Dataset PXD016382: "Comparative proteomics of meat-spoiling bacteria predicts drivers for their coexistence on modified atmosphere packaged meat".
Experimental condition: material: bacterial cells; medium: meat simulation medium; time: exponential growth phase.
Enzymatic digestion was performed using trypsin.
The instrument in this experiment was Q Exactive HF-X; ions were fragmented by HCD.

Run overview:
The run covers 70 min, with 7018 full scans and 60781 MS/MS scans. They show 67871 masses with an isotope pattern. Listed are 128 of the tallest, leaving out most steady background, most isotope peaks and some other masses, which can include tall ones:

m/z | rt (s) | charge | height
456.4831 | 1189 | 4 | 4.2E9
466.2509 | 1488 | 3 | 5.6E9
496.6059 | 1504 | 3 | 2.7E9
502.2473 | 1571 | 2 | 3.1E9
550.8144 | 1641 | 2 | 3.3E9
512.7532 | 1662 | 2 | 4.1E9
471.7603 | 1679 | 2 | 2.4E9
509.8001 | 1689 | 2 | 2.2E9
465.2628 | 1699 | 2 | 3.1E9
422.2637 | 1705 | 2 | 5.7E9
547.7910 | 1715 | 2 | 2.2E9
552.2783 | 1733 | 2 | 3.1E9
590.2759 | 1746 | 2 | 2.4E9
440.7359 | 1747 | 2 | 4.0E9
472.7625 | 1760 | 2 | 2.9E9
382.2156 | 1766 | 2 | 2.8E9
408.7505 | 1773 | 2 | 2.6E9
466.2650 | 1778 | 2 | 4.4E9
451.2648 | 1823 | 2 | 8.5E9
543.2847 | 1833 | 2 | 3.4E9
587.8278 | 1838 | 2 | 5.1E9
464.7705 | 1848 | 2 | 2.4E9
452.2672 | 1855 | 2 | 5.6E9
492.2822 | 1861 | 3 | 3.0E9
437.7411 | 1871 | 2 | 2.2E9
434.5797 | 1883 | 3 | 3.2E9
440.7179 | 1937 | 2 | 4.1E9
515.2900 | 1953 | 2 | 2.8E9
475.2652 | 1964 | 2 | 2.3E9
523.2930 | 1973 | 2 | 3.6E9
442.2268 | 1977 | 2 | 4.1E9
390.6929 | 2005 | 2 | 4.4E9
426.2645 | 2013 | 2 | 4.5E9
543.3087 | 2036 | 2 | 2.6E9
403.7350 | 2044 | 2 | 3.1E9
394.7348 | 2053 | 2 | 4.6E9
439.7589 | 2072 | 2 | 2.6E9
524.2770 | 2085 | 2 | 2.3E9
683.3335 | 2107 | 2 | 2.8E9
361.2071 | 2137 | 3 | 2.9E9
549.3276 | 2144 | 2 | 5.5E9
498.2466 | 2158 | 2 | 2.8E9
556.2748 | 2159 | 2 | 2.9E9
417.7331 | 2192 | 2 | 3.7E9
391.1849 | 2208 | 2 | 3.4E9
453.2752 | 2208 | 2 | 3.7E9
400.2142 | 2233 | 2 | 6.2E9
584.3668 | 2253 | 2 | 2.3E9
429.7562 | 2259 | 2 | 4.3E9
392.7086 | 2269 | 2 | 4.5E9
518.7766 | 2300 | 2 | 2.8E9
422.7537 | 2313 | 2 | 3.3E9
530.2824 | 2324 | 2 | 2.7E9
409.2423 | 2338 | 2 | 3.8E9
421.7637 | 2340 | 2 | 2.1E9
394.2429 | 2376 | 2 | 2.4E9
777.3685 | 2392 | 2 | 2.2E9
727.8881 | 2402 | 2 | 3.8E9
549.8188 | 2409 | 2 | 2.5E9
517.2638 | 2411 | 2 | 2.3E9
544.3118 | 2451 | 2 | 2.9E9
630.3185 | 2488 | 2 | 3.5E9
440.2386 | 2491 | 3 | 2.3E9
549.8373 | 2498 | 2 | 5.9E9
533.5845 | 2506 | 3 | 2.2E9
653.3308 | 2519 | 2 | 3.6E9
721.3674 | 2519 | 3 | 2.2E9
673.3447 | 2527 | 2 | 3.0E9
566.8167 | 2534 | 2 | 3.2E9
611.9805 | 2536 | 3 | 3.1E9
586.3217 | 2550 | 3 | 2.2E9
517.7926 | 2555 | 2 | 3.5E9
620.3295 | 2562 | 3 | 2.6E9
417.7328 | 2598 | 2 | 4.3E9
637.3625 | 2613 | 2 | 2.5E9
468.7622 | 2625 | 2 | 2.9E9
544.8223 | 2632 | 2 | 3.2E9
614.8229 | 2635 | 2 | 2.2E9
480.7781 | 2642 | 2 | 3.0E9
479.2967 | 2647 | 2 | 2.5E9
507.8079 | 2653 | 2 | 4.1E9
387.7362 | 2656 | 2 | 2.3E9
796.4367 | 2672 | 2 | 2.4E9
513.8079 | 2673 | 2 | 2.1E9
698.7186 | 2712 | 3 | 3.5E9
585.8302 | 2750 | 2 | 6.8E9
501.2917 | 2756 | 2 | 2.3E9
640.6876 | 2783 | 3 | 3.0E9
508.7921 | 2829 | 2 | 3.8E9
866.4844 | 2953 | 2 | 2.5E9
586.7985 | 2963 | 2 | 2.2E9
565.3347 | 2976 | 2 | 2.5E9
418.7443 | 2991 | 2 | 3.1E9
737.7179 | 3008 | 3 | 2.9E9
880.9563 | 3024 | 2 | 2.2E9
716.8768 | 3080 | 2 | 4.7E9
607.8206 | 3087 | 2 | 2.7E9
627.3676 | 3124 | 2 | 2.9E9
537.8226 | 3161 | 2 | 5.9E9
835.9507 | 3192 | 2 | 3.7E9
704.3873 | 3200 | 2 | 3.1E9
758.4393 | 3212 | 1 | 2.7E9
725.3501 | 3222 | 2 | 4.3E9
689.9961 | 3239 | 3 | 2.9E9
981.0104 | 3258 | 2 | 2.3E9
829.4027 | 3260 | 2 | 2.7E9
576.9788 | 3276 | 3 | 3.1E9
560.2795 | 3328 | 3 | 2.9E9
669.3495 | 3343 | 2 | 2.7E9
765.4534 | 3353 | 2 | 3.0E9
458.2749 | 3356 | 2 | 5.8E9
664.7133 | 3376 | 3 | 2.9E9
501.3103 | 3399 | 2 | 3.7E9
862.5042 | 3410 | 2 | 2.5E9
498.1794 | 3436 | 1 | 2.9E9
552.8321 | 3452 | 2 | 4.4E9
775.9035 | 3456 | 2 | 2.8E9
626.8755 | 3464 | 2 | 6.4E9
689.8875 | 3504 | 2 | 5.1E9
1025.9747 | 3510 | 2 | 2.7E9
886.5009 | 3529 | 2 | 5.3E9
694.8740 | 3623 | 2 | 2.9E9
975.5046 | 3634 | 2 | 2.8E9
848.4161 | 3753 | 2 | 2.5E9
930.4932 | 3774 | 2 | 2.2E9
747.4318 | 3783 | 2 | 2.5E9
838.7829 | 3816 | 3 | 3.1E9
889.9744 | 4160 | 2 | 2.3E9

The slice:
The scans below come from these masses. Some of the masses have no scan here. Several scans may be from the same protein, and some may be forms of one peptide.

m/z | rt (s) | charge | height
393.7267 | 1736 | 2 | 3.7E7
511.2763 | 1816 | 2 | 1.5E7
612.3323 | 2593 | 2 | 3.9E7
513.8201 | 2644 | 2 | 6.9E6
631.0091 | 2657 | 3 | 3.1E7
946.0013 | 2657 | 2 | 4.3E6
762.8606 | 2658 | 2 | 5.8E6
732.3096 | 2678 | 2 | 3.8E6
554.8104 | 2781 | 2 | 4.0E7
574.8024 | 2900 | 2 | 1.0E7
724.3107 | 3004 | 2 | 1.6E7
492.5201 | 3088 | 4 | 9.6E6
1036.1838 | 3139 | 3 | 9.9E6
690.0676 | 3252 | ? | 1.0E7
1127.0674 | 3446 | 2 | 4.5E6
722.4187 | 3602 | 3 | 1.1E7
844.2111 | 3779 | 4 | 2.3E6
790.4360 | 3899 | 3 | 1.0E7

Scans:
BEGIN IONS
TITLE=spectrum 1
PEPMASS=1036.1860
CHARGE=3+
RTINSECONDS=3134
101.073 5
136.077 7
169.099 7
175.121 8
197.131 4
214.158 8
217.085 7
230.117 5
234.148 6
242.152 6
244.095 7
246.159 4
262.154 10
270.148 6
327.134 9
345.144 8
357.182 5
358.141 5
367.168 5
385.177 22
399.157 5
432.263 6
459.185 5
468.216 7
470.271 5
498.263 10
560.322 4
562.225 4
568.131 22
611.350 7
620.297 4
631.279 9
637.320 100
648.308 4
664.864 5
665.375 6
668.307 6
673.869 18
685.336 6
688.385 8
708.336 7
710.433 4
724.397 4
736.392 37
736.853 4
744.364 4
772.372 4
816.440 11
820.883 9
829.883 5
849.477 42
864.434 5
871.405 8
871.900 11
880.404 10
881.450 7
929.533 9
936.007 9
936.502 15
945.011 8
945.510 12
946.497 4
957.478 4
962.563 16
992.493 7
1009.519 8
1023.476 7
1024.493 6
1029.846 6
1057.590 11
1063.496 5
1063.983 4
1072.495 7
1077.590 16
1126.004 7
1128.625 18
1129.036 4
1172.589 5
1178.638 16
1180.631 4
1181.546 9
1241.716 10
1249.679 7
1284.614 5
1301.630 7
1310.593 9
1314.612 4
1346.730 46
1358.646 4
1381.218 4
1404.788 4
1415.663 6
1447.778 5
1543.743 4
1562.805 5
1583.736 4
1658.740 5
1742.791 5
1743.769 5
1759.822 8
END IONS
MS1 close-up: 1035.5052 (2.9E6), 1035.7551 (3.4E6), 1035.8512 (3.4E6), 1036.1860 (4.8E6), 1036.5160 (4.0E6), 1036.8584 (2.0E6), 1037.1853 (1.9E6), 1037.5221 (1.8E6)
Fragment matches: y1 at 175.121; y2 at 246.159; y5 at 637.320; y6 at 736.392; y7 at 849.477; y8 at 962.563; y9 at 1077.590; y10 at 1178.638; y11 at 1249.679; y12 at 1346.730; y12 2+ at 673.869; y13 at 1447.778; y13 2+ at 724.397; y14 at 1562.805; y26 2+ at 1381.218; b2 at 230.117; b3 at 345.144; b6 at 685.336; b8 at 881.450; b9 at 1009.519; b10 at 1172.589; b11 at 1301.630; b12 at 1358.646; b13 at 1415.663; b13 2+ at 708.336; b14 2+ at 736.853; b15 at 1543.743; b15 2+ at 772.372; b16 2+ at 829.883; b17 at 1759.822; b17 2+ at 880.404; b21 2+ at 1072.495; b22 2+ at 1129.036; y5-NH3 at 620.297; y12-H2O 2+ at 664.864; b3-H2O at 327.134; b6-NH3 at 668.307; b8-NH3 at 864.434; b9-NH3 at 992.493; b11-NH3 at 1284.614; b16-H2O 2+ at 820.883; b17-NH3 at 1742.791; b17-H2O 2+ at 871.405; b17-NH3 2+ at 871.900; b21-H2O 2+ at 1063.496; b21-NH3 2+ at 1063.983; a1 at 101.073; parent-H2O 3+ at 1029.846; int(PA) at 169.099; int(PV) at 197.131; int(TD) at 217.085; int(EGG) at 244.095; int(TPA) at 270.148; int(ADTP) at 385.177; int(PATDI) at 498.263; int(PATDII) at 611.350; imm(Y) at 136.077
Proposed sequence: QTDPSRPVQYEGGGADTPATDIIVPMYAR isolated at M+1 (prob. 90%)

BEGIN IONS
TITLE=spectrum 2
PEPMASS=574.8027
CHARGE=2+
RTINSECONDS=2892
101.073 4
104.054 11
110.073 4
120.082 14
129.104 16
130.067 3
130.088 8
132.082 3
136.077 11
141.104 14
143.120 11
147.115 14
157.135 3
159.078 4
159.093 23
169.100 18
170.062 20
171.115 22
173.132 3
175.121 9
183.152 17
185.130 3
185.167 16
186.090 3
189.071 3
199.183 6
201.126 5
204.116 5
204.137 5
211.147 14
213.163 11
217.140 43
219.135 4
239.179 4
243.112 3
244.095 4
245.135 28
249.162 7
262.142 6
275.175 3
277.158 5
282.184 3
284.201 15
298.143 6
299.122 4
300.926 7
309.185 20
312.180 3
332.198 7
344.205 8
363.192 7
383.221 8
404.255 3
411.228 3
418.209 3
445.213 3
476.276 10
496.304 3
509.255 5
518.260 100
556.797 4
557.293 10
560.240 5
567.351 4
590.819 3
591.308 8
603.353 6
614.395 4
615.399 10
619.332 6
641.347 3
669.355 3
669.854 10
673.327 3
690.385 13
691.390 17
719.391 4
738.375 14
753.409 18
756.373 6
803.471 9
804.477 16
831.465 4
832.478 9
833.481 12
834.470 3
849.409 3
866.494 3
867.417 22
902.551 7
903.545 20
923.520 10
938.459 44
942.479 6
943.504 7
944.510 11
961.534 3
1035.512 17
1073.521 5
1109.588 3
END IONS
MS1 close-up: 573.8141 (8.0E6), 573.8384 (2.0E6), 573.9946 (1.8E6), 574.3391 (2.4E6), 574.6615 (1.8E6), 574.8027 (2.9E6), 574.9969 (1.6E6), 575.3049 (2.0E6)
Fragment matches: y1 at 147.115; y2 at 262.142; y3 at 363.192; y4 at 476.276; y5 at 591.308; y6 at 738.375; y7 at 867.417; y8 at 938.459; y9 at 1035.512; y9 2+ at 518.260; b2 at 211.147; b3 at 282.184; b4 at 411.228; b6 at 673.327; y1-H2O at 129.104; y1-NH3 at 130.088; y7-H2O at 849.409; y9-H2O 2+ at 509.255; a2 at 183.152; int(PAE) at 298.143; int(PAEF) at 445.213; int(PAEFD) at 560.240; imm(F) at 120.082
Proposed sequence: LPAEFDLTDK (prob. 99%)
From: beta-galactosidase (KIJ07_03310, A0ABS7V254)
Another precursor seems to contribute: VALVTGAGQGIGEAIAHR (3+), giving b2 at 171.115; y1 at 175.121; b3 at 284.201; y2 at 312.180; y3 at 383.221; y4 at 496.304; y7 at 753.409; y8 at 866.494; y9 at 923.520

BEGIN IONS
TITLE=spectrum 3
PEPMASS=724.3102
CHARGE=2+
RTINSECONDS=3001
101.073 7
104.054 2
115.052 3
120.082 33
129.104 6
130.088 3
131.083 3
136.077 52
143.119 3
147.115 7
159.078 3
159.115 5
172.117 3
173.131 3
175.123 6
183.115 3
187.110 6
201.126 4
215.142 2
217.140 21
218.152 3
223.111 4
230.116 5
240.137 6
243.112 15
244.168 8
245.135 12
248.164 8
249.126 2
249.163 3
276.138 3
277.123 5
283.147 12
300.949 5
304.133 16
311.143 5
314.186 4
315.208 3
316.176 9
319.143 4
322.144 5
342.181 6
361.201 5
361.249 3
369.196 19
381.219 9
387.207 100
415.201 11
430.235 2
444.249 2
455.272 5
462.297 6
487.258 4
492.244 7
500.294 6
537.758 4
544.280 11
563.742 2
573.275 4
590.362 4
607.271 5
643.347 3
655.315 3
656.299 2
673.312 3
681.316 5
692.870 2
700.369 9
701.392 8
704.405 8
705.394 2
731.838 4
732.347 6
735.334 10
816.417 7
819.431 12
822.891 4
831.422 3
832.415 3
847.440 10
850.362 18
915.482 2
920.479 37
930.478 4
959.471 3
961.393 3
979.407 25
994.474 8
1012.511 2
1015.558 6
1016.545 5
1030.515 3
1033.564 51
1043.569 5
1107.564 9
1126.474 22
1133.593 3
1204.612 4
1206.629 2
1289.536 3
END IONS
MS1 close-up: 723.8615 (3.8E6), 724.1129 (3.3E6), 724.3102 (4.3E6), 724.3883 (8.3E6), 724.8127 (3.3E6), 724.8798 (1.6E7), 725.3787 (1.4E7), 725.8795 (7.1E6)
Fragment matches: y1 at 175.123; y2 at 361.201; y3 at 492.244; y4 at 607.271; y5 at 735.334; y6 at 850.362; y7 at 979.407; y8 at 1126.474; y8 2+ at 563.742; y9 at 1289.536; b2 at 159.078; b3 at 322.144; y7-H2O at 961.393; b3-H2O at 304.133; a2 at 131.083; imm(Q) at 101.073; imm(M) at 104.054; imm(F) at 120.082; imm(Y) at 136.077
Proposed sequence: ASYFEDQDMWR (prob. 99%)
From: beta-galactosidase (KIJ07_03310, A0ABS7V254)
Another precursor seems to contribute: GGQVLM[Oxidation]FGVGGPDAK (2+), giving b2 at 115.052; y1 at 147.115; y2 at 218.152; b3 at 243.112; b4 at 342.181; y4 at 430.235; y5 at 487.258; y6 at 544.280; y7 at 643.347; y8 at 700.369; y9 at 847.440; y10 at 994.474; y11 at 1107.564; y12 at 1206.629

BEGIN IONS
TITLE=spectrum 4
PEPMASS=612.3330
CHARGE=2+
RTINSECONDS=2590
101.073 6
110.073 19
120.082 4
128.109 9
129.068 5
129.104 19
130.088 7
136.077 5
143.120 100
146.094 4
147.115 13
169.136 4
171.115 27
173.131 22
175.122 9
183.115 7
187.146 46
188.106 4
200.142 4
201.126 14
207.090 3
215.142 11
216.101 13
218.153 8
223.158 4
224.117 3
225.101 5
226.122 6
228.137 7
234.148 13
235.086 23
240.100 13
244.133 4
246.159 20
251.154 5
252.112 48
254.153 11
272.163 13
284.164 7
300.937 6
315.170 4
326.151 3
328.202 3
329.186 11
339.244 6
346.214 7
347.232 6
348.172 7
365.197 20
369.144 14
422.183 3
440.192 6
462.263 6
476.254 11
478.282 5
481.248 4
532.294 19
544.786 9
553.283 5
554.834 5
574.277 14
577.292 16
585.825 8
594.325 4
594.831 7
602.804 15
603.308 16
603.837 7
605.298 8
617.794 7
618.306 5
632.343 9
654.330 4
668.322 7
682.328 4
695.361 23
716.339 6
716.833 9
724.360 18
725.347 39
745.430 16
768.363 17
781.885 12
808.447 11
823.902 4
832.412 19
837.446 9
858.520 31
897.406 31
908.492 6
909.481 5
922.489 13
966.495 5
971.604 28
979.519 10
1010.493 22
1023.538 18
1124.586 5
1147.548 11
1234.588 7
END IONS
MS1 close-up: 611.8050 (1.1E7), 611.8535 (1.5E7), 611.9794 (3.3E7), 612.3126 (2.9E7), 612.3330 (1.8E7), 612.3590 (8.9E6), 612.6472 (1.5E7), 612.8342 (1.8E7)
Fragment matches: y1 at 147.115; y2 at 218.153; y3 at 346.214; y4 at 532.294; y5 at 695.361; y6 at 808.447; y7 at 922.489; y8 at 1023.538; y9 at 1124.586; b2 at 201.126; y1-H2O at 129.104; y1-NH3 at 130.088; y2-H2O at 200.142; y3-H2O at 328.202; y3-NH3 at 329.186; b2-H2O at 183.115; b3-H2O at 284.164; a2 at 173.131; imm(Q) at 101.073; imm(Y) at 136.077
Proposed sequence: VTTNLYWQAK (prob. 99%)
From: beta-galactosidase (KIJ07_03310, A0ABS7V254)
Another precursor seems to contribute: GITINTSHIEYETEAR (3+), giving b2 at 171.115; y1 at 175.122; y2 at 246.159; b3 at 272.163; y4 at 476.254; y5 at 605.298; y6 at 768.363; y7 at 897.406; y8 at 1010.493; y9 at 1147.548; y10 at 1234.588

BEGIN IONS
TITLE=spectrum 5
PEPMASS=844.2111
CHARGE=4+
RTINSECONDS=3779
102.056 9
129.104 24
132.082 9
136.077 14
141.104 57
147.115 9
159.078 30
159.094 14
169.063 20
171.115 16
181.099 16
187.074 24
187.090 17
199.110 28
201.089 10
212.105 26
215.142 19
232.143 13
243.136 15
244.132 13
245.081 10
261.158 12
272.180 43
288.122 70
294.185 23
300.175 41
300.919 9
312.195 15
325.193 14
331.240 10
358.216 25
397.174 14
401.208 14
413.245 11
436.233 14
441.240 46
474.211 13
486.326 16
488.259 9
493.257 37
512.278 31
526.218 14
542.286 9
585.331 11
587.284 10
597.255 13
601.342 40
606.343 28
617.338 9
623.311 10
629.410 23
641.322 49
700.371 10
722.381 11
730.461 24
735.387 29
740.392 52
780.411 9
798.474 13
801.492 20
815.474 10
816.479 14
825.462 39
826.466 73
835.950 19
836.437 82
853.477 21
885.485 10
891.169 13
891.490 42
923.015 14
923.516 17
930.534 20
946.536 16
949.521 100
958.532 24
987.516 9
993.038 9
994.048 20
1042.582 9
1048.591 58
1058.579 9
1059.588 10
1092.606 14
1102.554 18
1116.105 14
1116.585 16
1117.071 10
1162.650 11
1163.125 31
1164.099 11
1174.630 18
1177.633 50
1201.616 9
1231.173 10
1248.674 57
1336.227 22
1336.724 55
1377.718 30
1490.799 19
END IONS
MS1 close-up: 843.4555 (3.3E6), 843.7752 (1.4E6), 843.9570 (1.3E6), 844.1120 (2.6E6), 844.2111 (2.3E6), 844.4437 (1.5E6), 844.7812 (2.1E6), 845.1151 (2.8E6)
Fragment matches: y1 at 147.115; y2 at 261.158; y5 at 617.338; y6 at 780.411; y18 2+ at 1092.606; y22 2+ at 1336.227; b2 at 300.175; b5 at 587.284; b6 at 700.371; b23 2+ at 1377.718; y1-H2O at 129.104; y2-NH3 at 244.132; y3-NH3 2+ at 187.090; b19-H2O 2+ at 1102.554; b21-NH3 2+ at 1231.173; a2 at 272.180; imm(E) at 102.056; imm(Y) at 136.077; imm(W) at 159.094; y22 2+ M+1 at 1336.724
Proposed sequence: LWSAEIPNLYTVQIILHDDKQIYQVENK isolated at M+3 (prob. 60%) or LWSAEIPNLYTVQIILHDDKQ[Deamidated]IYQVENK isolated at M+2 (prob. 10%) or LWSAEIPNLYTVQ[Deamidated]IILHDDKQIYQVENK isolated at M+2 (prob. 10%)
Deamidation and a 13C precursor both add about 1 Da.
From: beta-galactosidase (KIJ07_03310, A0ABS7V254), if the peptide is right

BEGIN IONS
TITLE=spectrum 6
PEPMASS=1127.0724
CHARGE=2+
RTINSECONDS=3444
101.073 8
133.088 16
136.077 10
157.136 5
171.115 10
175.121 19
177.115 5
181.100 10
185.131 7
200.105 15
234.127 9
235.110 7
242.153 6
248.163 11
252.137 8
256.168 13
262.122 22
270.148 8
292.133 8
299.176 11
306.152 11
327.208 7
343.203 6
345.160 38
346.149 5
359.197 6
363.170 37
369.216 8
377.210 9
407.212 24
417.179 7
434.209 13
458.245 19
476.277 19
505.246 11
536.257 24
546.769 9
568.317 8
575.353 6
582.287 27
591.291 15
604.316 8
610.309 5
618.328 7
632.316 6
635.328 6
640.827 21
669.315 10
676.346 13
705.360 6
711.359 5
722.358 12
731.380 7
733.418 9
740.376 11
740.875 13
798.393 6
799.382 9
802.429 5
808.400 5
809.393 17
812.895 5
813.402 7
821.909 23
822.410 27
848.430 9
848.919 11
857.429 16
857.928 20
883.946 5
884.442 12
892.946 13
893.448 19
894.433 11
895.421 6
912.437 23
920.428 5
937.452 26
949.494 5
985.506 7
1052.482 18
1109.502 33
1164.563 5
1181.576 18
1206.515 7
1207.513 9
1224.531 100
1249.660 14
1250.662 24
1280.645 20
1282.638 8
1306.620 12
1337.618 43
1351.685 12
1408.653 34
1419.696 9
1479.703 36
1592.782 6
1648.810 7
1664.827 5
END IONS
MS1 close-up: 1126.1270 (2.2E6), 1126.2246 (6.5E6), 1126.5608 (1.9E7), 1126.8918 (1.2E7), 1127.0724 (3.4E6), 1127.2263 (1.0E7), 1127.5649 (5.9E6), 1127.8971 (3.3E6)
Fragment matches: y2 at 248.163; y3 at 377.210; y4 at 476.277; y7 at 733.418; y12 at 1306.620; y13 at 1419.696; y15 at 1648.810; b2 at 262.122; b3 at 363.170; b5 at 604.316; b6 at 705.360; y3-H2O at 359.197; b3-H2O at 345.160; b4-H2O at 458.245; a2 at 234.127; imm(Q) at 101.073
Proposed sequence: NFTIQTQLDDDLDSAVVETK isolated at M+1 (prob. 99%)
From: beta-galactosidase (KIJ07_03310, A0ABS7V254)

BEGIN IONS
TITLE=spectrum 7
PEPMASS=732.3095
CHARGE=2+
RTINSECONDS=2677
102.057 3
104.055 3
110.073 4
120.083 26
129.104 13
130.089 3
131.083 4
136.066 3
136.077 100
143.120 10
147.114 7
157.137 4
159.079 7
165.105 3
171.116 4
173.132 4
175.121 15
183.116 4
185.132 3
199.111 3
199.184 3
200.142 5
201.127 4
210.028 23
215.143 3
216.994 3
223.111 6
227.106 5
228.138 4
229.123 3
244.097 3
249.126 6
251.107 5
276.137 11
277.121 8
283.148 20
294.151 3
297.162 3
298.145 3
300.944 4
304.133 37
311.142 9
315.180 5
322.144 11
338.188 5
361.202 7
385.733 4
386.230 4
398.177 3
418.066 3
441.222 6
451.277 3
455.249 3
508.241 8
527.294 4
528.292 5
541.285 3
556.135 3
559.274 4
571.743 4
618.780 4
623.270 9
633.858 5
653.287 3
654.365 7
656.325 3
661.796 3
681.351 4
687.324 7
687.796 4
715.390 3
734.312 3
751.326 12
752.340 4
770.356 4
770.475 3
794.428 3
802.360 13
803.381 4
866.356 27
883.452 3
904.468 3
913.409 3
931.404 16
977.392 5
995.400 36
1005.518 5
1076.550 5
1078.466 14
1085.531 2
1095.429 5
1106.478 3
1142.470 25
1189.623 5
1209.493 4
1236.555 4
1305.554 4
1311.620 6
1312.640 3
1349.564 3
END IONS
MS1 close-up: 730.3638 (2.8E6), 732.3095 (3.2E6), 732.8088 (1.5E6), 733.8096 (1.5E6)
Against scan 3, the neutral mass is about 16.00 Da heavier. The peaks in common include scan 3's b2, b3, y1 and y2. Shifted by that mass: that scan's y3 to 508.241, y4 to 623.270, y5 to 751.326, y6 to 866.356, y7 to 995.400.
Fragment matches: y1 at 175.121; y2 at 361.202; y3 at 508.241; y4 at 623.270; y5 at 751.326; y6 at 866.356; y7 at 995.400; y8 at 1142.470; y8 2+ at 571.743; b2 at 159.079; b3 at 322.144; y5-CH4SO at 687.324; y6-CH4SO at 802.360; y7-CH4SO at 931.404; y7-H2O at 977.392; y8-CH4SO at 1078.466; b3-H2O at 304.133; a2 at 131.083; a3 at 294.151; int(SY-CO) at 223.111; int(DQ) at 244.097; int(FE-CO) at 249.126; int(SY) at 251.107; int(FE) at 277.121; int(YF-CO) at 283.148; int(YF) at 311.142; int(SYF) at 398.177; imm(E) at 102.057; imm(M) at 104.055; imm(F) at 120.083; imm(Y) at 136.077
Proposed sequence: ASYFEDQDM[Oxidation]WR (prob. 99%)
From: beta-galactosidase (KIJ07_03310, A0ABS7V254)

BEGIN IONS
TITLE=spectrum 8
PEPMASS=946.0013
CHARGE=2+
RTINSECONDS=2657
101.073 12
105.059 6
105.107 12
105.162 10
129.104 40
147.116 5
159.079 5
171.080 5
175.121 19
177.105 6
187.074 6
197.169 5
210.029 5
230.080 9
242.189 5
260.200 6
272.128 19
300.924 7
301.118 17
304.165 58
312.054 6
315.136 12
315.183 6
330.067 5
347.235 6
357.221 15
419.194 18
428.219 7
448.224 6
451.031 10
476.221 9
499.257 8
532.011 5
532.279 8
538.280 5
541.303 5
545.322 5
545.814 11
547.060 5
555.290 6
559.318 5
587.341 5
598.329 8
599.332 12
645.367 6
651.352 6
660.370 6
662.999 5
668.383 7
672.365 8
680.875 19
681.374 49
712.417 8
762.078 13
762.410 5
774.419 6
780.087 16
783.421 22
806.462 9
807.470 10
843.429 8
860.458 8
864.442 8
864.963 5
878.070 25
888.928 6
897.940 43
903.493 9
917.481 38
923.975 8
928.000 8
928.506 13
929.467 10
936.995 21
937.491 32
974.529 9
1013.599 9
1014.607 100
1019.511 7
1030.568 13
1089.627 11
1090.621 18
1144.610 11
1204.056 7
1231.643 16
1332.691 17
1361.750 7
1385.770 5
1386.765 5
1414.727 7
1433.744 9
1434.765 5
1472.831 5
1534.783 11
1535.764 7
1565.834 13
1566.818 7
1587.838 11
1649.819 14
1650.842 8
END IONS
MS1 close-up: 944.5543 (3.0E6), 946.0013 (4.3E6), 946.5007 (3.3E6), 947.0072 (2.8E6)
Fragment matches: y1 at 175.121; y2 at 304.165; y3 at 419.194; y4 at 532.279; y5 at 645.367; y7 at 860.458; y8 at 917.481; y9 at 1030.568; y10 at 1144.610; y11 at 1231.643; y12 at 1332.691; y13 at 1433.744; y14 at 1534.783; y15 at 1649.819; b2 at 242.189; b3 at 357.221; b5 at 559.318; b6 at 660.370; b9 at 974.529; b15 at 1587.838; b5-H2O at 541.303; b8-H2O at 843.429; parent-H2O 2+ at 936.995; parent-NH3 2+ at 937.491; imm(Q) at 101.073
Proposed sequence: KIDTTTSNLGSQLIDER (prob. 99%)
From: beta-galactosidase (KIJ07_03310, A0ABS7V254)

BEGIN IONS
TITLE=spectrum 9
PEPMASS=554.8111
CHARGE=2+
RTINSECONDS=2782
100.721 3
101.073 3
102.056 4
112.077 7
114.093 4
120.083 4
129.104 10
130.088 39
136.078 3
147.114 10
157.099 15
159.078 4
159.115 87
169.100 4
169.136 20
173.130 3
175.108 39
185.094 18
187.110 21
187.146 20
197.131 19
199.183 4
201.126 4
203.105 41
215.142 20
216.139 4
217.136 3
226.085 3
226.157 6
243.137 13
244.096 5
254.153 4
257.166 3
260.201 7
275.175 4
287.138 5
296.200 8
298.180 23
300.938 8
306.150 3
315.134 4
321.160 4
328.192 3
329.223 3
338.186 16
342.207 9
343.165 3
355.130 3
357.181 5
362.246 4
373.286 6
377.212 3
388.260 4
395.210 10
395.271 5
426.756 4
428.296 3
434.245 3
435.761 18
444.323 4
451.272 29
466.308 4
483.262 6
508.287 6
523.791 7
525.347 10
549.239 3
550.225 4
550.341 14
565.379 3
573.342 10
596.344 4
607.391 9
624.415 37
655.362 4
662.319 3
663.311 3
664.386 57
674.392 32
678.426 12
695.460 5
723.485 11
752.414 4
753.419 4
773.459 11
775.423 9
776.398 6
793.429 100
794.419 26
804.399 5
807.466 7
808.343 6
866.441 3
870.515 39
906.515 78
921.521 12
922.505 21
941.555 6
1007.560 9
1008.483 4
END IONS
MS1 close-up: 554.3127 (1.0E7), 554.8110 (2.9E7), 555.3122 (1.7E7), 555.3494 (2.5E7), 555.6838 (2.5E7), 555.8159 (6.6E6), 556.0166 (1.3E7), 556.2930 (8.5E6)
Fragment matches: y2 at 338.186; y3 at 451.272; y4 at 550.341; y5 at 664.386; y6 at 793.429; y7 at 906.515; y8 at 1007.560; b2 at 203.105; y2-NH3 at 321.160; y3-NH3 at 434.245; y6-H2O at 775.423; y6-NH3 at 776.398; b2-H2O at 185.094; b3-H2O at 298.180; b7-H2O at 753.419; a2 at 175.108; int(ENV) at 343.165; int(IEN) at 357.181; imm(E) at 102.056; imm(Y) at 136.078
Proposed sequence: TTIENVLYR (prob. 99%)
From: beta-galactosidase (KIJ07_03310, A0ABS7V254)
Another precursor seems to contribute: SKLPVVVAPVTGQLQK (3+), giving y1 at 147.114; b2 at 216.139; y2 at 275.175; b3 at 329.223; y3 at 388.260; b5 at 525.347; y5 at 573.342; b6 at 624.415; y6 at 674.392; b7 at 723.485; y7 at 773.459; y8 at 870.515; y9 at 941.555

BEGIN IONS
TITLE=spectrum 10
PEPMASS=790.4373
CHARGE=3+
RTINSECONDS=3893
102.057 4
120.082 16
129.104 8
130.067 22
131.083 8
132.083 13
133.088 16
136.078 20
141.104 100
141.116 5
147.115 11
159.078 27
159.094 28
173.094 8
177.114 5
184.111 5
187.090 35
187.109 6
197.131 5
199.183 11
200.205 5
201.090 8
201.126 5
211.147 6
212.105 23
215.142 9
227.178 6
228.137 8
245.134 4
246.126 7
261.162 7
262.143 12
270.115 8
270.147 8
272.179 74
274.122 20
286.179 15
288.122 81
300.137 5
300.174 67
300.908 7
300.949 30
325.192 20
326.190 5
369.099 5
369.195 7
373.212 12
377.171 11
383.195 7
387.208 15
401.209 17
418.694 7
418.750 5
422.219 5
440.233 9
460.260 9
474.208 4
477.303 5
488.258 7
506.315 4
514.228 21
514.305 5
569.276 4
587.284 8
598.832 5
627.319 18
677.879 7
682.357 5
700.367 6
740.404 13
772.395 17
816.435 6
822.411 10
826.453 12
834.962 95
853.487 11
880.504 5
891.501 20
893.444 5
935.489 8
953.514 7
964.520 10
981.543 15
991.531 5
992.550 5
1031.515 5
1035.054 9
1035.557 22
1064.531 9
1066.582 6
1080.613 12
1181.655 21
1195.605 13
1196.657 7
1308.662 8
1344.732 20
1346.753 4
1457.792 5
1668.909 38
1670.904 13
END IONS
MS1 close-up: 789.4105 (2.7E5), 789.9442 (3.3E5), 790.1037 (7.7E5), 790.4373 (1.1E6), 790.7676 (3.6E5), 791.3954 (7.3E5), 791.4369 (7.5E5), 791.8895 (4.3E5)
Fragment matches: y1 at 147.115; y2 at 262.143; y3 at 377.171; y4 at 514.228; y5 at 627.319; y6 at 740.404; y7 at 853.487; y8 at 981.543; y9 at 1080.613; y10 at 1181.655; y11 at 1344.732; y12 at 1457.792; y14 at 1668.909; y14 2+ at 834.962; y15 2+ at 891.501; y17 2+ at 991.531; y18 2+ at 1035.054; b2 at 300.174; b3 at 387.208; b5 at 587.284; b6 at 700.367; y1-H2O at 129.104; y8-NH3 at 964.520; y14-NH3 2+ at 826.453; b3-H2O at 369.195; b4-H2O at 440.233; b5-H2O at 569.276; b6-H2O at 682.357; b8-H2O at 893.444; a2 at 272.179; int(SA-CO) at 131.083; int(SA) at 159.078; int(AE-CO) at 173.094; int(PN-CO) at 184.111; int(II-CO) at 199.183; int(AE) at 201.090; int(TV) at 201.126; int(IP) at 211.147; int(PN) at 212.105; int(II) at 227.178; int(NL) at 228.137; int(WS-CO) at 246.126; int(WS) at 274.122; int(SAE) at 288.122; int(IPN) at 325.192; int(SAEI) at 401.209; int(PNLY) at 488.258; imm(E) at 102.057; imm(Y) at 136.078; imm(W) at 159.094; y18 2+ M+1 at 1035.557
Proposed sequence: LWSAEIPNLYTVQIILHDDK isolated at M+1 (prob. 99%)
From: beta-galactosidase (KIJ07_03310, A0ABS7V254)

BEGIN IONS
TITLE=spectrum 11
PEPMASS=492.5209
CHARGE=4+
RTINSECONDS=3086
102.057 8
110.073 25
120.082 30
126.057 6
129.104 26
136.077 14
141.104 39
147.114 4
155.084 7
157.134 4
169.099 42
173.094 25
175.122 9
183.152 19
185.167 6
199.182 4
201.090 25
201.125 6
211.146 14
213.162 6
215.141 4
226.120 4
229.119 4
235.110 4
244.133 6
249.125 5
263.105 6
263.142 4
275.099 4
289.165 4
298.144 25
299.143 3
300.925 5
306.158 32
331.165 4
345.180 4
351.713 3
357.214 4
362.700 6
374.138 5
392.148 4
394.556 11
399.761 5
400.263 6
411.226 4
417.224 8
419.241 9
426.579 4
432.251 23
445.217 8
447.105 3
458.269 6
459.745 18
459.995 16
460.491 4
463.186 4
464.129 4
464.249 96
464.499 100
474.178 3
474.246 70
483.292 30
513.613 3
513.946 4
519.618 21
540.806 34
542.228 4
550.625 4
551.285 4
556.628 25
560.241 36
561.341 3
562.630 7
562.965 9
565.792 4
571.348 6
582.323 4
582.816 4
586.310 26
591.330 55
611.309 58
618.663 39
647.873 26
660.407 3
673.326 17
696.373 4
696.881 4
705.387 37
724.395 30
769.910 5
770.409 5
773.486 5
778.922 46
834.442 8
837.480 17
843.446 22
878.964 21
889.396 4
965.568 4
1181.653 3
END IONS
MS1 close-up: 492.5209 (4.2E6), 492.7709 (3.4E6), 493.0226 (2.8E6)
Compared with scan 2, the neutral mass is about 818.46 Da heavier. The peaks in common include scan 2's b2, b4 and b6. Shifted by that mass: that scan's y1 to 965.568 (y8 here), y3 to 1181.653 (y10 here).
Fragment matches: y1 at 175.122; y2 at 289.165; y3 at 417.224; y4 at 474.246; y5 at 611.309; y5 2+ at 306.158; y6 at 724.395; y6 2+ at 362.700; y7 at 837.480; y7 2+ at 419.241; y8 at 965.568; y8 2+ at 483.292; y9 2+ at 540.806; y10 at 1181.653; y10 2+ at 591.330; y10 3+ at 394.556; y11 2+ at 647.873; y11 3+ at 432.251; y12 2+ at 705.387; y13 2+ at 778.922; y13 3+ at 519.618; y14 2+ at 843.446; y14 3+ at 562.630; y15 2+ at 878.964; y15 3+ at 586.310; y16 3+ at 618.663; y16 4+ at 464.249; b2 at 211.146; b4 at 411.226; b6 at 673.326; b10 2+ at 565.792; y10-H2O 2+ at 582.323; y10-NH3 2+ at 582.816; y13-H2O 2+ at 769.910; y13-NH3 2+ at 770.409; y14-H2O 2+ at 834.442; a2 at 183.152; int(PA-CO) at 141.104; int(PA) at 169.099; int(AE-CO) at 173.094; int(AE) at 201.090; int(DL-CO) at 201.125; int(LT) at 215.141; int(DL) at 229.119; int(FD-CO) at 235.110; int(DK) at 244.133; int(FD) at 263.105; int(PAE) at 298.144; int(TDK) at 345.180; int(EFD-H2O) at 374.138; int(EFD) at 392.148; int(LTDK) at 458.269; int(AEFD) at 463.186; int(PAEFD) at 560.241; imm(E) at 102.057; imm(H) at 110.073; imm(F) at 120.082; y16 4+ M+1 at 464.499; y14 3+ M+1 at 562.965
Proposed sequence: LPAEFDLTDKLIHGQNR (prob. 99%)
From: beta-galactosidase (KIJ07_03310, A0ABS7V254)

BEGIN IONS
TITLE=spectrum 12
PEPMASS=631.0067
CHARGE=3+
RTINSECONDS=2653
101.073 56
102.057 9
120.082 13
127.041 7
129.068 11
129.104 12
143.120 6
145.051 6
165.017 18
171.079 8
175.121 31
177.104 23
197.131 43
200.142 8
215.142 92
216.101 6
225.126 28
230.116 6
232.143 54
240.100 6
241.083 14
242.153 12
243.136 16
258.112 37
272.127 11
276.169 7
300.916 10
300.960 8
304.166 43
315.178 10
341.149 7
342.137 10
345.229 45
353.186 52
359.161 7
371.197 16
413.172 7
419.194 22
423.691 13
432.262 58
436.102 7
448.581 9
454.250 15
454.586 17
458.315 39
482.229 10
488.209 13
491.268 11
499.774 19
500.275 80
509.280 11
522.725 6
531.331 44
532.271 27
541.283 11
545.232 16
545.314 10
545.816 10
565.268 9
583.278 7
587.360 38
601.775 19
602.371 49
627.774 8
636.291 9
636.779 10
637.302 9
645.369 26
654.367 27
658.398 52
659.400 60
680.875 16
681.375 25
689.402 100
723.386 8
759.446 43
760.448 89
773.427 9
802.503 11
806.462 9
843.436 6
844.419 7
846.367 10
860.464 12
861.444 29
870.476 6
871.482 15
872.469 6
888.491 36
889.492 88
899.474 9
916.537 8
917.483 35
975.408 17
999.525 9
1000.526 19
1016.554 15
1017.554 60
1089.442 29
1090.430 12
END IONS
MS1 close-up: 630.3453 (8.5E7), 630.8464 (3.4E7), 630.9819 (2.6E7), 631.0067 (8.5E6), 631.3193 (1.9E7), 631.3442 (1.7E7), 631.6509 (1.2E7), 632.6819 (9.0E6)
Same neutral mass as scan 8, in a different charge state and at about the same time. The peaks in common include scan 8's y1, y2, y3, y5, y7 and y8.
Fragment matches: y1 at 175.121; y2 at 304.166; y3 at 419.194; y5 at 645.369; y6 at 773.427; y7 at 860.464; y8 at 917.483; b8 at 861.444; y8-H2O at 899.474; b8-H2O at 843.436; b8-NH3 at 844.419; imm(Q) at 101.073; imm(E) at 102.057
Proposed sequence: KIDTTTSNLGSQLIDER (prob. 90%)
From: beta-galactosidase (KIJ07_03310, A0ABS7V254)
Another precursor seems to contribute: EIQETAEILGR (2+), giving y2 at 232.143; b2 at 243.136; y3 at 345.229; b3 at 371.197; y4 at 458.315; y5 at 587.360; y6 at 658.398; y7 at 759.446; y8 at 888.491; y9 at 1016.554

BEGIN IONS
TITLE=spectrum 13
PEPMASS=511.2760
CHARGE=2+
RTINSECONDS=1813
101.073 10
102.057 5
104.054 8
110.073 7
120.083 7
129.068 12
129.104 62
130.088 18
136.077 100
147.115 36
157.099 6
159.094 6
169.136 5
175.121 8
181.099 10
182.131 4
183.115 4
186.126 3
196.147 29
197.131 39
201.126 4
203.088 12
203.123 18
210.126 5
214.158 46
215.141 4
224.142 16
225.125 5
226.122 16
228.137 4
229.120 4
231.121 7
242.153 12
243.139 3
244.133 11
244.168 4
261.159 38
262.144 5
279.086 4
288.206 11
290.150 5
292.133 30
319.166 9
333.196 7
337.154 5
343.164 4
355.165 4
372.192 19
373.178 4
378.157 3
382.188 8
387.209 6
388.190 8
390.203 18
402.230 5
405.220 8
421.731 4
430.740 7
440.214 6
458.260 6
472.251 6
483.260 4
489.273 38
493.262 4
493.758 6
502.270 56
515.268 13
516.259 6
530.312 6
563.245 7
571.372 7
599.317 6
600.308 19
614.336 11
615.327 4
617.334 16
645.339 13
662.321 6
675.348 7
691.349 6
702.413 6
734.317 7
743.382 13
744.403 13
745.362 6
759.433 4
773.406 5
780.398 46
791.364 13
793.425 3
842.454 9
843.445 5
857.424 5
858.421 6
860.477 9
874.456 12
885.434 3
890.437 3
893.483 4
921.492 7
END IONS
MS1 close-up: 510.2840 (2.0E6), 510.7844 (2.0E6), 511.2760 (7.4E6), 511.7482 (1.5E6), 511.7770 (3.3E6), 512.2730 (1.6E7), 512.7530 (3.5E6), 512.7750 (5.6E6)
Fragment matches: y1 at 147.115; y2 at 261.159; y3 at 390.203; y4 at 489.273; y5 at 617.334; y6 at 780.398; y7 at 893.483; b2 at 242.153; b3 at 405.220; y1-H2O at 129.104; y1-NH3 at 130.088; y2-NH3 at 244.133; y3-H2O at 372.192; y3-NH3 at 373.178; y5-H2O at 599.317; y5-NH3 at 600.308; y6-NH3 2+ at 382.188; b2-H2O at 224.142; b2-NH3 at 225.125; b3-H2O at 387.209; b3-NH3 at 388.190; b4-H2O at 515.268; b5-H2O at 614.336; b5-NH3 at 615.327; b6-H2O at 743.382; b7-H2O at 857.424; a1 at 101.073; a2 at 214.158; parent-H2O 2+ at 502.270; int(VE-CO) at 201.126; int(QV) at 228.137; int(VE) at 229.120; int(YQ) at 292.133; int(VEN) at 343.164; imm(E) at 102.057; imm(Y) at 136.077
Proposed sequence: QIYQVENK (prob. 99%)
From: beta-galactosidase (KIJ07_03310, A0ABS7V254)
Another precursor seems to contribute: MVEVASDDR (2+), giving y1 at 175.121; b2 at 231.121; y2 at 290.150; y5 at 563.245; y6 at 662.321; y7 at 791.364; y8 at 890.437

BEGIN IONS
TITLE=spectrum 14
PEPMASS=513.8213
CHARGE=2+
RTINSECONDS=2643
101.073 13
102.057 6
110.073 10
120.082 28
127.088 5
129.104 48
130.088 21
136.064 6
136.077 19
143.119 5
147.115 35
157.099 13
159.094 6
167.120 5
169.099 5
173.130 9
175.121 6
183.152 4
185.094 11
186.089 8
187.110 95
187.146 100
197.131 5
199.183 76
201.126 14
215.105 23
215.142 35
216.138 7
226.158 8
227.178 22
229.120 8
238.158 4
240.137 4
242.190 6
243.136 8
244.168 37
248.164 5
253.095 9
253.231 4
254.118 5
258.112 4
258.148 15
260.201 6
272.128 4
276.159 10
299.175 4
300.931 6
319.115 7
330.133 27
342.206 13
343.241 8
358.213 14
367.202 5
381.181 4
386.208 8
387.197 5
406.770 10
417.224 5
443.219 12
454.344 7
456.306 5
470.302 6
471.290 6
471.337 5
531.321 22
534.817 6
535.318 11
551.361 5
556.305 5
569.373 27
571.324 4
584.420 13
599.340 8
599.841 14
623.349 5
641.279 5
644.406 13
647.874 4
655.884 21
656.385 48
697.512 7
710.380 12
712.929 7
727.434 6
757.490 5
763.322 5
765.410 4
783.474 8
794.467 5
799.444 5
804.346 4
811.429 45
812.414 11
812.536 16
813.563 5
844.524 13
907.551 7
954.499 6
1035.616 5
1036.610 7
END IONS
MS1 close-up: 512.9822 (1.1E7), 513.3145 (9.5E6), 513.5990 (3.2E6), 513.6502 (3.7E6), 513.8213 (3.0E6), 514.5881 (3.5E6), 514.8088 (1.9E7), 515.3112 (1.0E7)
Fragment matches: y1 at 147.115; y2 at 244.168; y3 at 343.241; y4 at 471.337; y5 at 584.420; y6 at 697.512; y7 at 812.536; y7 2+ at 406.770; y8 2+ at 456.306; b2 at 215.105; b3 at 330.133; b4 at 443.219; b5 at 556.305; b7 at 783.474; y1-H2O at 129.104; y1-NH3 at 130.088; y2-H2O at 226.158; a2 at 187.110; int(DLI) at 342.206; int(LIKV) at 454.344; int(DLIK) at 470.302
Proposed sequence: DVDLIKVPK (prob. 99%)
From: beta-galactosidase (KIJ07_03310, A0ABS7V254)
Another precursor seems to contribute: SPSILPSVTK (2+), giving b2 at 185.094; y2 at 248.164; b3 at 272.128; y5 at 531.321; y6 at 644.406; y7 at 757.490; y8 at 844.524

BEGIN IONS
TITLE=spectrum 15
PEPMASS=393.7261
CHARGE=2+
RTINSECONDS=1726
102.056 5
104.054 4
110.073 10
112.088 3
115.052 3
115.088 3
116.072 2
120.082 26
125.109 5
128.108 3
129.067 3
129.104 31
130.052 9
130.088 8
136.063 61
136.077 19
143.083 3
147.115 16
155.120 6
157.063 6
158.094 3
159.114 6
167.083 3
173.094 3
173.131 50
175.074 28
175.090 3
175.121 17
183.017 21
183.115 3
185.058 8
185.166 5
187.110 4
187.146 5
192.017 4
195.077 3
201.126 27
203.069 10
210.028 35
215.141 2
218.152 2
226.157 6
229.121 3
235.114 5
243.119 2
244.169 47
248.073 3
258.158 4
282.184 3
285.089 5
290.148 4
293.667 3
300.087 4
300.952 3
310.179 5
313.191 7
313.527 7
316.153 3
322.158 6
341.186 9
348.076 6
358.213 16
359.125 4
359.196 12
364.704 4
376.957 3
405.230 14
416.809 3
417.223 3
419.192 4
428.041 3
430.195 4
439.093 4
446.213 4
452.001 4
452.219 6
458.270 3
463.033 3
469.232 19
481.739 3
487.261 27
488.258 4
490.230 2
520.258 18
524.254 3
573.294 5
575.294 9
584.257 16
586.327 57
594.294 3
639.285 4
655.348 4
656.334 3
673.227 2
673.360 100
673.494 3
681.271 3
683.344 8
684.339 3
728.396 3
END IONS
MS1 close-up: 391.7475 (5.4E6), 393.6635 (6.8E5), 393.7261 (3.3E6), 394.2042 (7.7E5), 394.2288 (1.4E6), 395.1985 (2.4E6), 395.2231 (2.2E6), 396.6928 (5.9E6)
Fragment matches: y1 at 147.115; y2 at 244.169; y3 at 358.213; y4 at 487.261; y5 at 586.327; y5 2+ at 293.667; y6 at 673.360; b2 at 201.126; y1-H2O at 129.104; y1-NH3 at 130.088; y2-H2O at 226.157; y3-NH3 at 341.186; y6-H2O at 655.348; y6-NH3 at 656.334; b2-H2O at 183.115; b3-H2O at 282.184; a2 at 173.131; int(SVE) at 316.153; int(SVEN) at 430.195; imm(E) at 102.056
Proposed sequence: LSVENPK (prob. 99%)
From: beta-galactosidase (KIJ07_03310, A0ABS7V254)

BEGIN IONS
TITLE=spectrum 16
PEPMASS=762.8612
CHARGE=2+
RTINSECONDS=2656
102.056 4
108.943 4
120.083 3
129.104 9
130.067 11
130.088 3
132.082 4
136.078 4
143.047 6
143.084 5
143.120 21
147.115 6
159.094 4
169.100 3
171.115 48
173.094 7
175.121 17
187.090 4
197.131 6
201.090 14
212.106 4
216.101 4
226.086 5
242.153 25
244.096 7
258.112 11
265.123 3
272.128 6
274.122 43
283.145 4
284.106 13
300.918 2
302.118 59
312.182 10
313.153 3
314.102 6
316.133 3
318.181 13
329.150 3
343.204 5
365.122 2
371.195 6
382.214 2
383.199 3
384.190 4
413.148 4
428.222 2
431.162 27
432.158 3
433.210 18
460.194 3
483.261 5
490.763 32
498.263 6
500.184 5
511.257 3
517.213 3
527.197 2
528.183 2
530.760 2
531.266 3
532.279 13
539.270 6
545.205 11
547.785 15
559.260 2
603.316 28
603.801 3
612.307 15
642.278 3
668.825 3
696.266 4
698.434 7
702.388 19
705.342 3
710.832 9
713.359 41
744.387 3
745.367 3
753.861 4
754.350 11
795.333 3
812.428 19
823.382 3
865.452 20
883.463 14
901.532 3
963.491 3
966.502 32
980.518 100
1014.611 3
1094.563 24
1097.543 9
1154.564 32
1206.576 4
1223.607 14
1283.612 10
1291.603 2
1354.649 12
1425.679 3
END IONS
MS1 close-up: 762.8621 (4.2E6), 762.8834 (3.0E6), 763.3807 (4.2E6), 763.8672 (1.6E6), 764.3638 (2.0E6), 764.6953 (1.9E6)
Fragment matches: y1 at 175.121; y2 at 312.182; y3 at 498.263; y4 at 612.307; y5 at 713.359; y6 at 812.428; y7 at 883.463; y8 at 980.518; y8 2+ at 490.763; y9 at 1094.563; y9 2+ at 547.785; y10 at 1223.607; y11 2+ at 705.342; b2 at 302.118; b3 at 431.162; b4 at 545.205; y7-H2O at 865.452; y8-NH3 at 963.491; y9-NH3 2+ at 539.270; y10-NH3 at 1206.576; b2-H2O at 284.106; b3-H2O at 413.148; b4-H2O at 527.197; b4-NH3 at 528.183; b6-NH3 at 696.266; b7-NH3 at 795.333; a2 at 274.122; a4 at 517.213; parent-H2O 2+ at 753.861; parent-NH3 2+ at 754.350; int(PA) at 169.100; int(NP) at 212.106; int(TN) at 216.101; int(EN-H2O) at 226.086; int(EN) at 244.096; int(NPA) at 283.145; int(WE) at 316.133; int(NPAV) at 382.214; int(PAVTN) at 483.261; imm(E) at 102.056; imm(W) at 159.094
Proposed sequence: DWENPAVTNWHR (prob. 99%)
From: beta-galactosidase (KIJ07_03310, A0ABS7V254)
Another precursor seems to contribute: VAAEGMTYVAVDGNK (2+), giving y1 at 147.115; b2 at 171.115; b3 at 242.153; y3 at 318.181; b4 at 371.195; b5 at 428.222; y4 at 433.210; y5 at 532.279; b6 at 559.260; y6 at 603.316; y7 at 702.388; b8 at 823.382; y9 at 966.502; y10 at 1097.543; y11 at 1154.564; y12 at 1283.612; y13 at 1354.649; y14 at 1425.679

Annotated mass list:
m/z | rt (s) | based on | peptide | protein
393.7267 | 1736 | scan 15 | LSVENPK | beta-galactosidase (A0ABS7V254)
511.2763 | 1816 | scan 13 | QIYQVENK | beta-galactosidase (A0ABS7V254)
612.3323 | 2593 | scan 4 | VTTNLYWQAK | beta-galactosidase (A0ABS7V254)
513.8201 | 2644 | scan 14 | DVDLIKVPK | beta-galactosidase (A0ABS7V254)
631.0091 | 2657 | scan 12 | KIDTTTSNLGSQLIDER | beta-galactosidase (A0ABS7V254)
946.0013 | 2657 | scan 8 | KIDTTTSNLGSQLIDER | beta-galactosidase (A0ABS7V254)
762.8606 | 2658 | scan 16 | DWENPAVTNWHR | beta-galactosidase (A0ABS7V254)
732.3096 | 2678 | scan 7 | ASYFEDQDM[Oxidation]WR | beta-galactosidase (A0ABS7V254)
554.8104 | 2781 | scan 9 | TTIENVLYR | beta-galactosidase (A0ABS7V254)
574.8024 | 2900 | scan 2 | LPAEFDLTDK | beta-galactosidase (A0ABS7V254)
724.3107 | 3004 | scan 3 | ASYFEDQDMWR | beta-galactosidase (A0ABS7V254)
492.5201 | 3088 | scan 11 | LPAEFDLTDKLIHGQNR | beta-galactosidase (A0ABS7V254)
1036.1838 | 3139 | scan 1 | QTDPSRPVQYEGGGADTPATDIIVPMYAR isolated at M+1 | -
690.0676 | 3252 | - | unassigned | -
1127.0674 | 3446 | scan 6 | NFTIQTQLDDDLDSAVVETK isolated at M+1 | beta-galactosidase (A0ABS7V254)
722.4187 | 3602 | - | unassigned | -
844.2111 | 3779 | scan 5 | LWSAEIPNLYTVQIILHDDKQIYQVENK isolated at M+3 (uncertain) | beta-galactosidase (A0ABS7V254), if the peptide is right
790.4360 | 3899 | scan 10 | LWSAEIPNLYTVQIILHDDK isolated at M+1 | beta-galactosidase (A0ABS7V254)

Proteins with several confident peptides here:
- Scans 2, 3, 4, 6, 7, 8, 9, 10, 11, 12, 13, 14, 15 and 16: 12 peptides of beta-galactosidase (KIJ07_03310, A0ABS7V254). These scans cover residues 2-10, 12-23, 164-180, 191-201, 208-216, 221-240, 253-279 and 290-324 of its 1032 residues. Scan 5 may belong here too.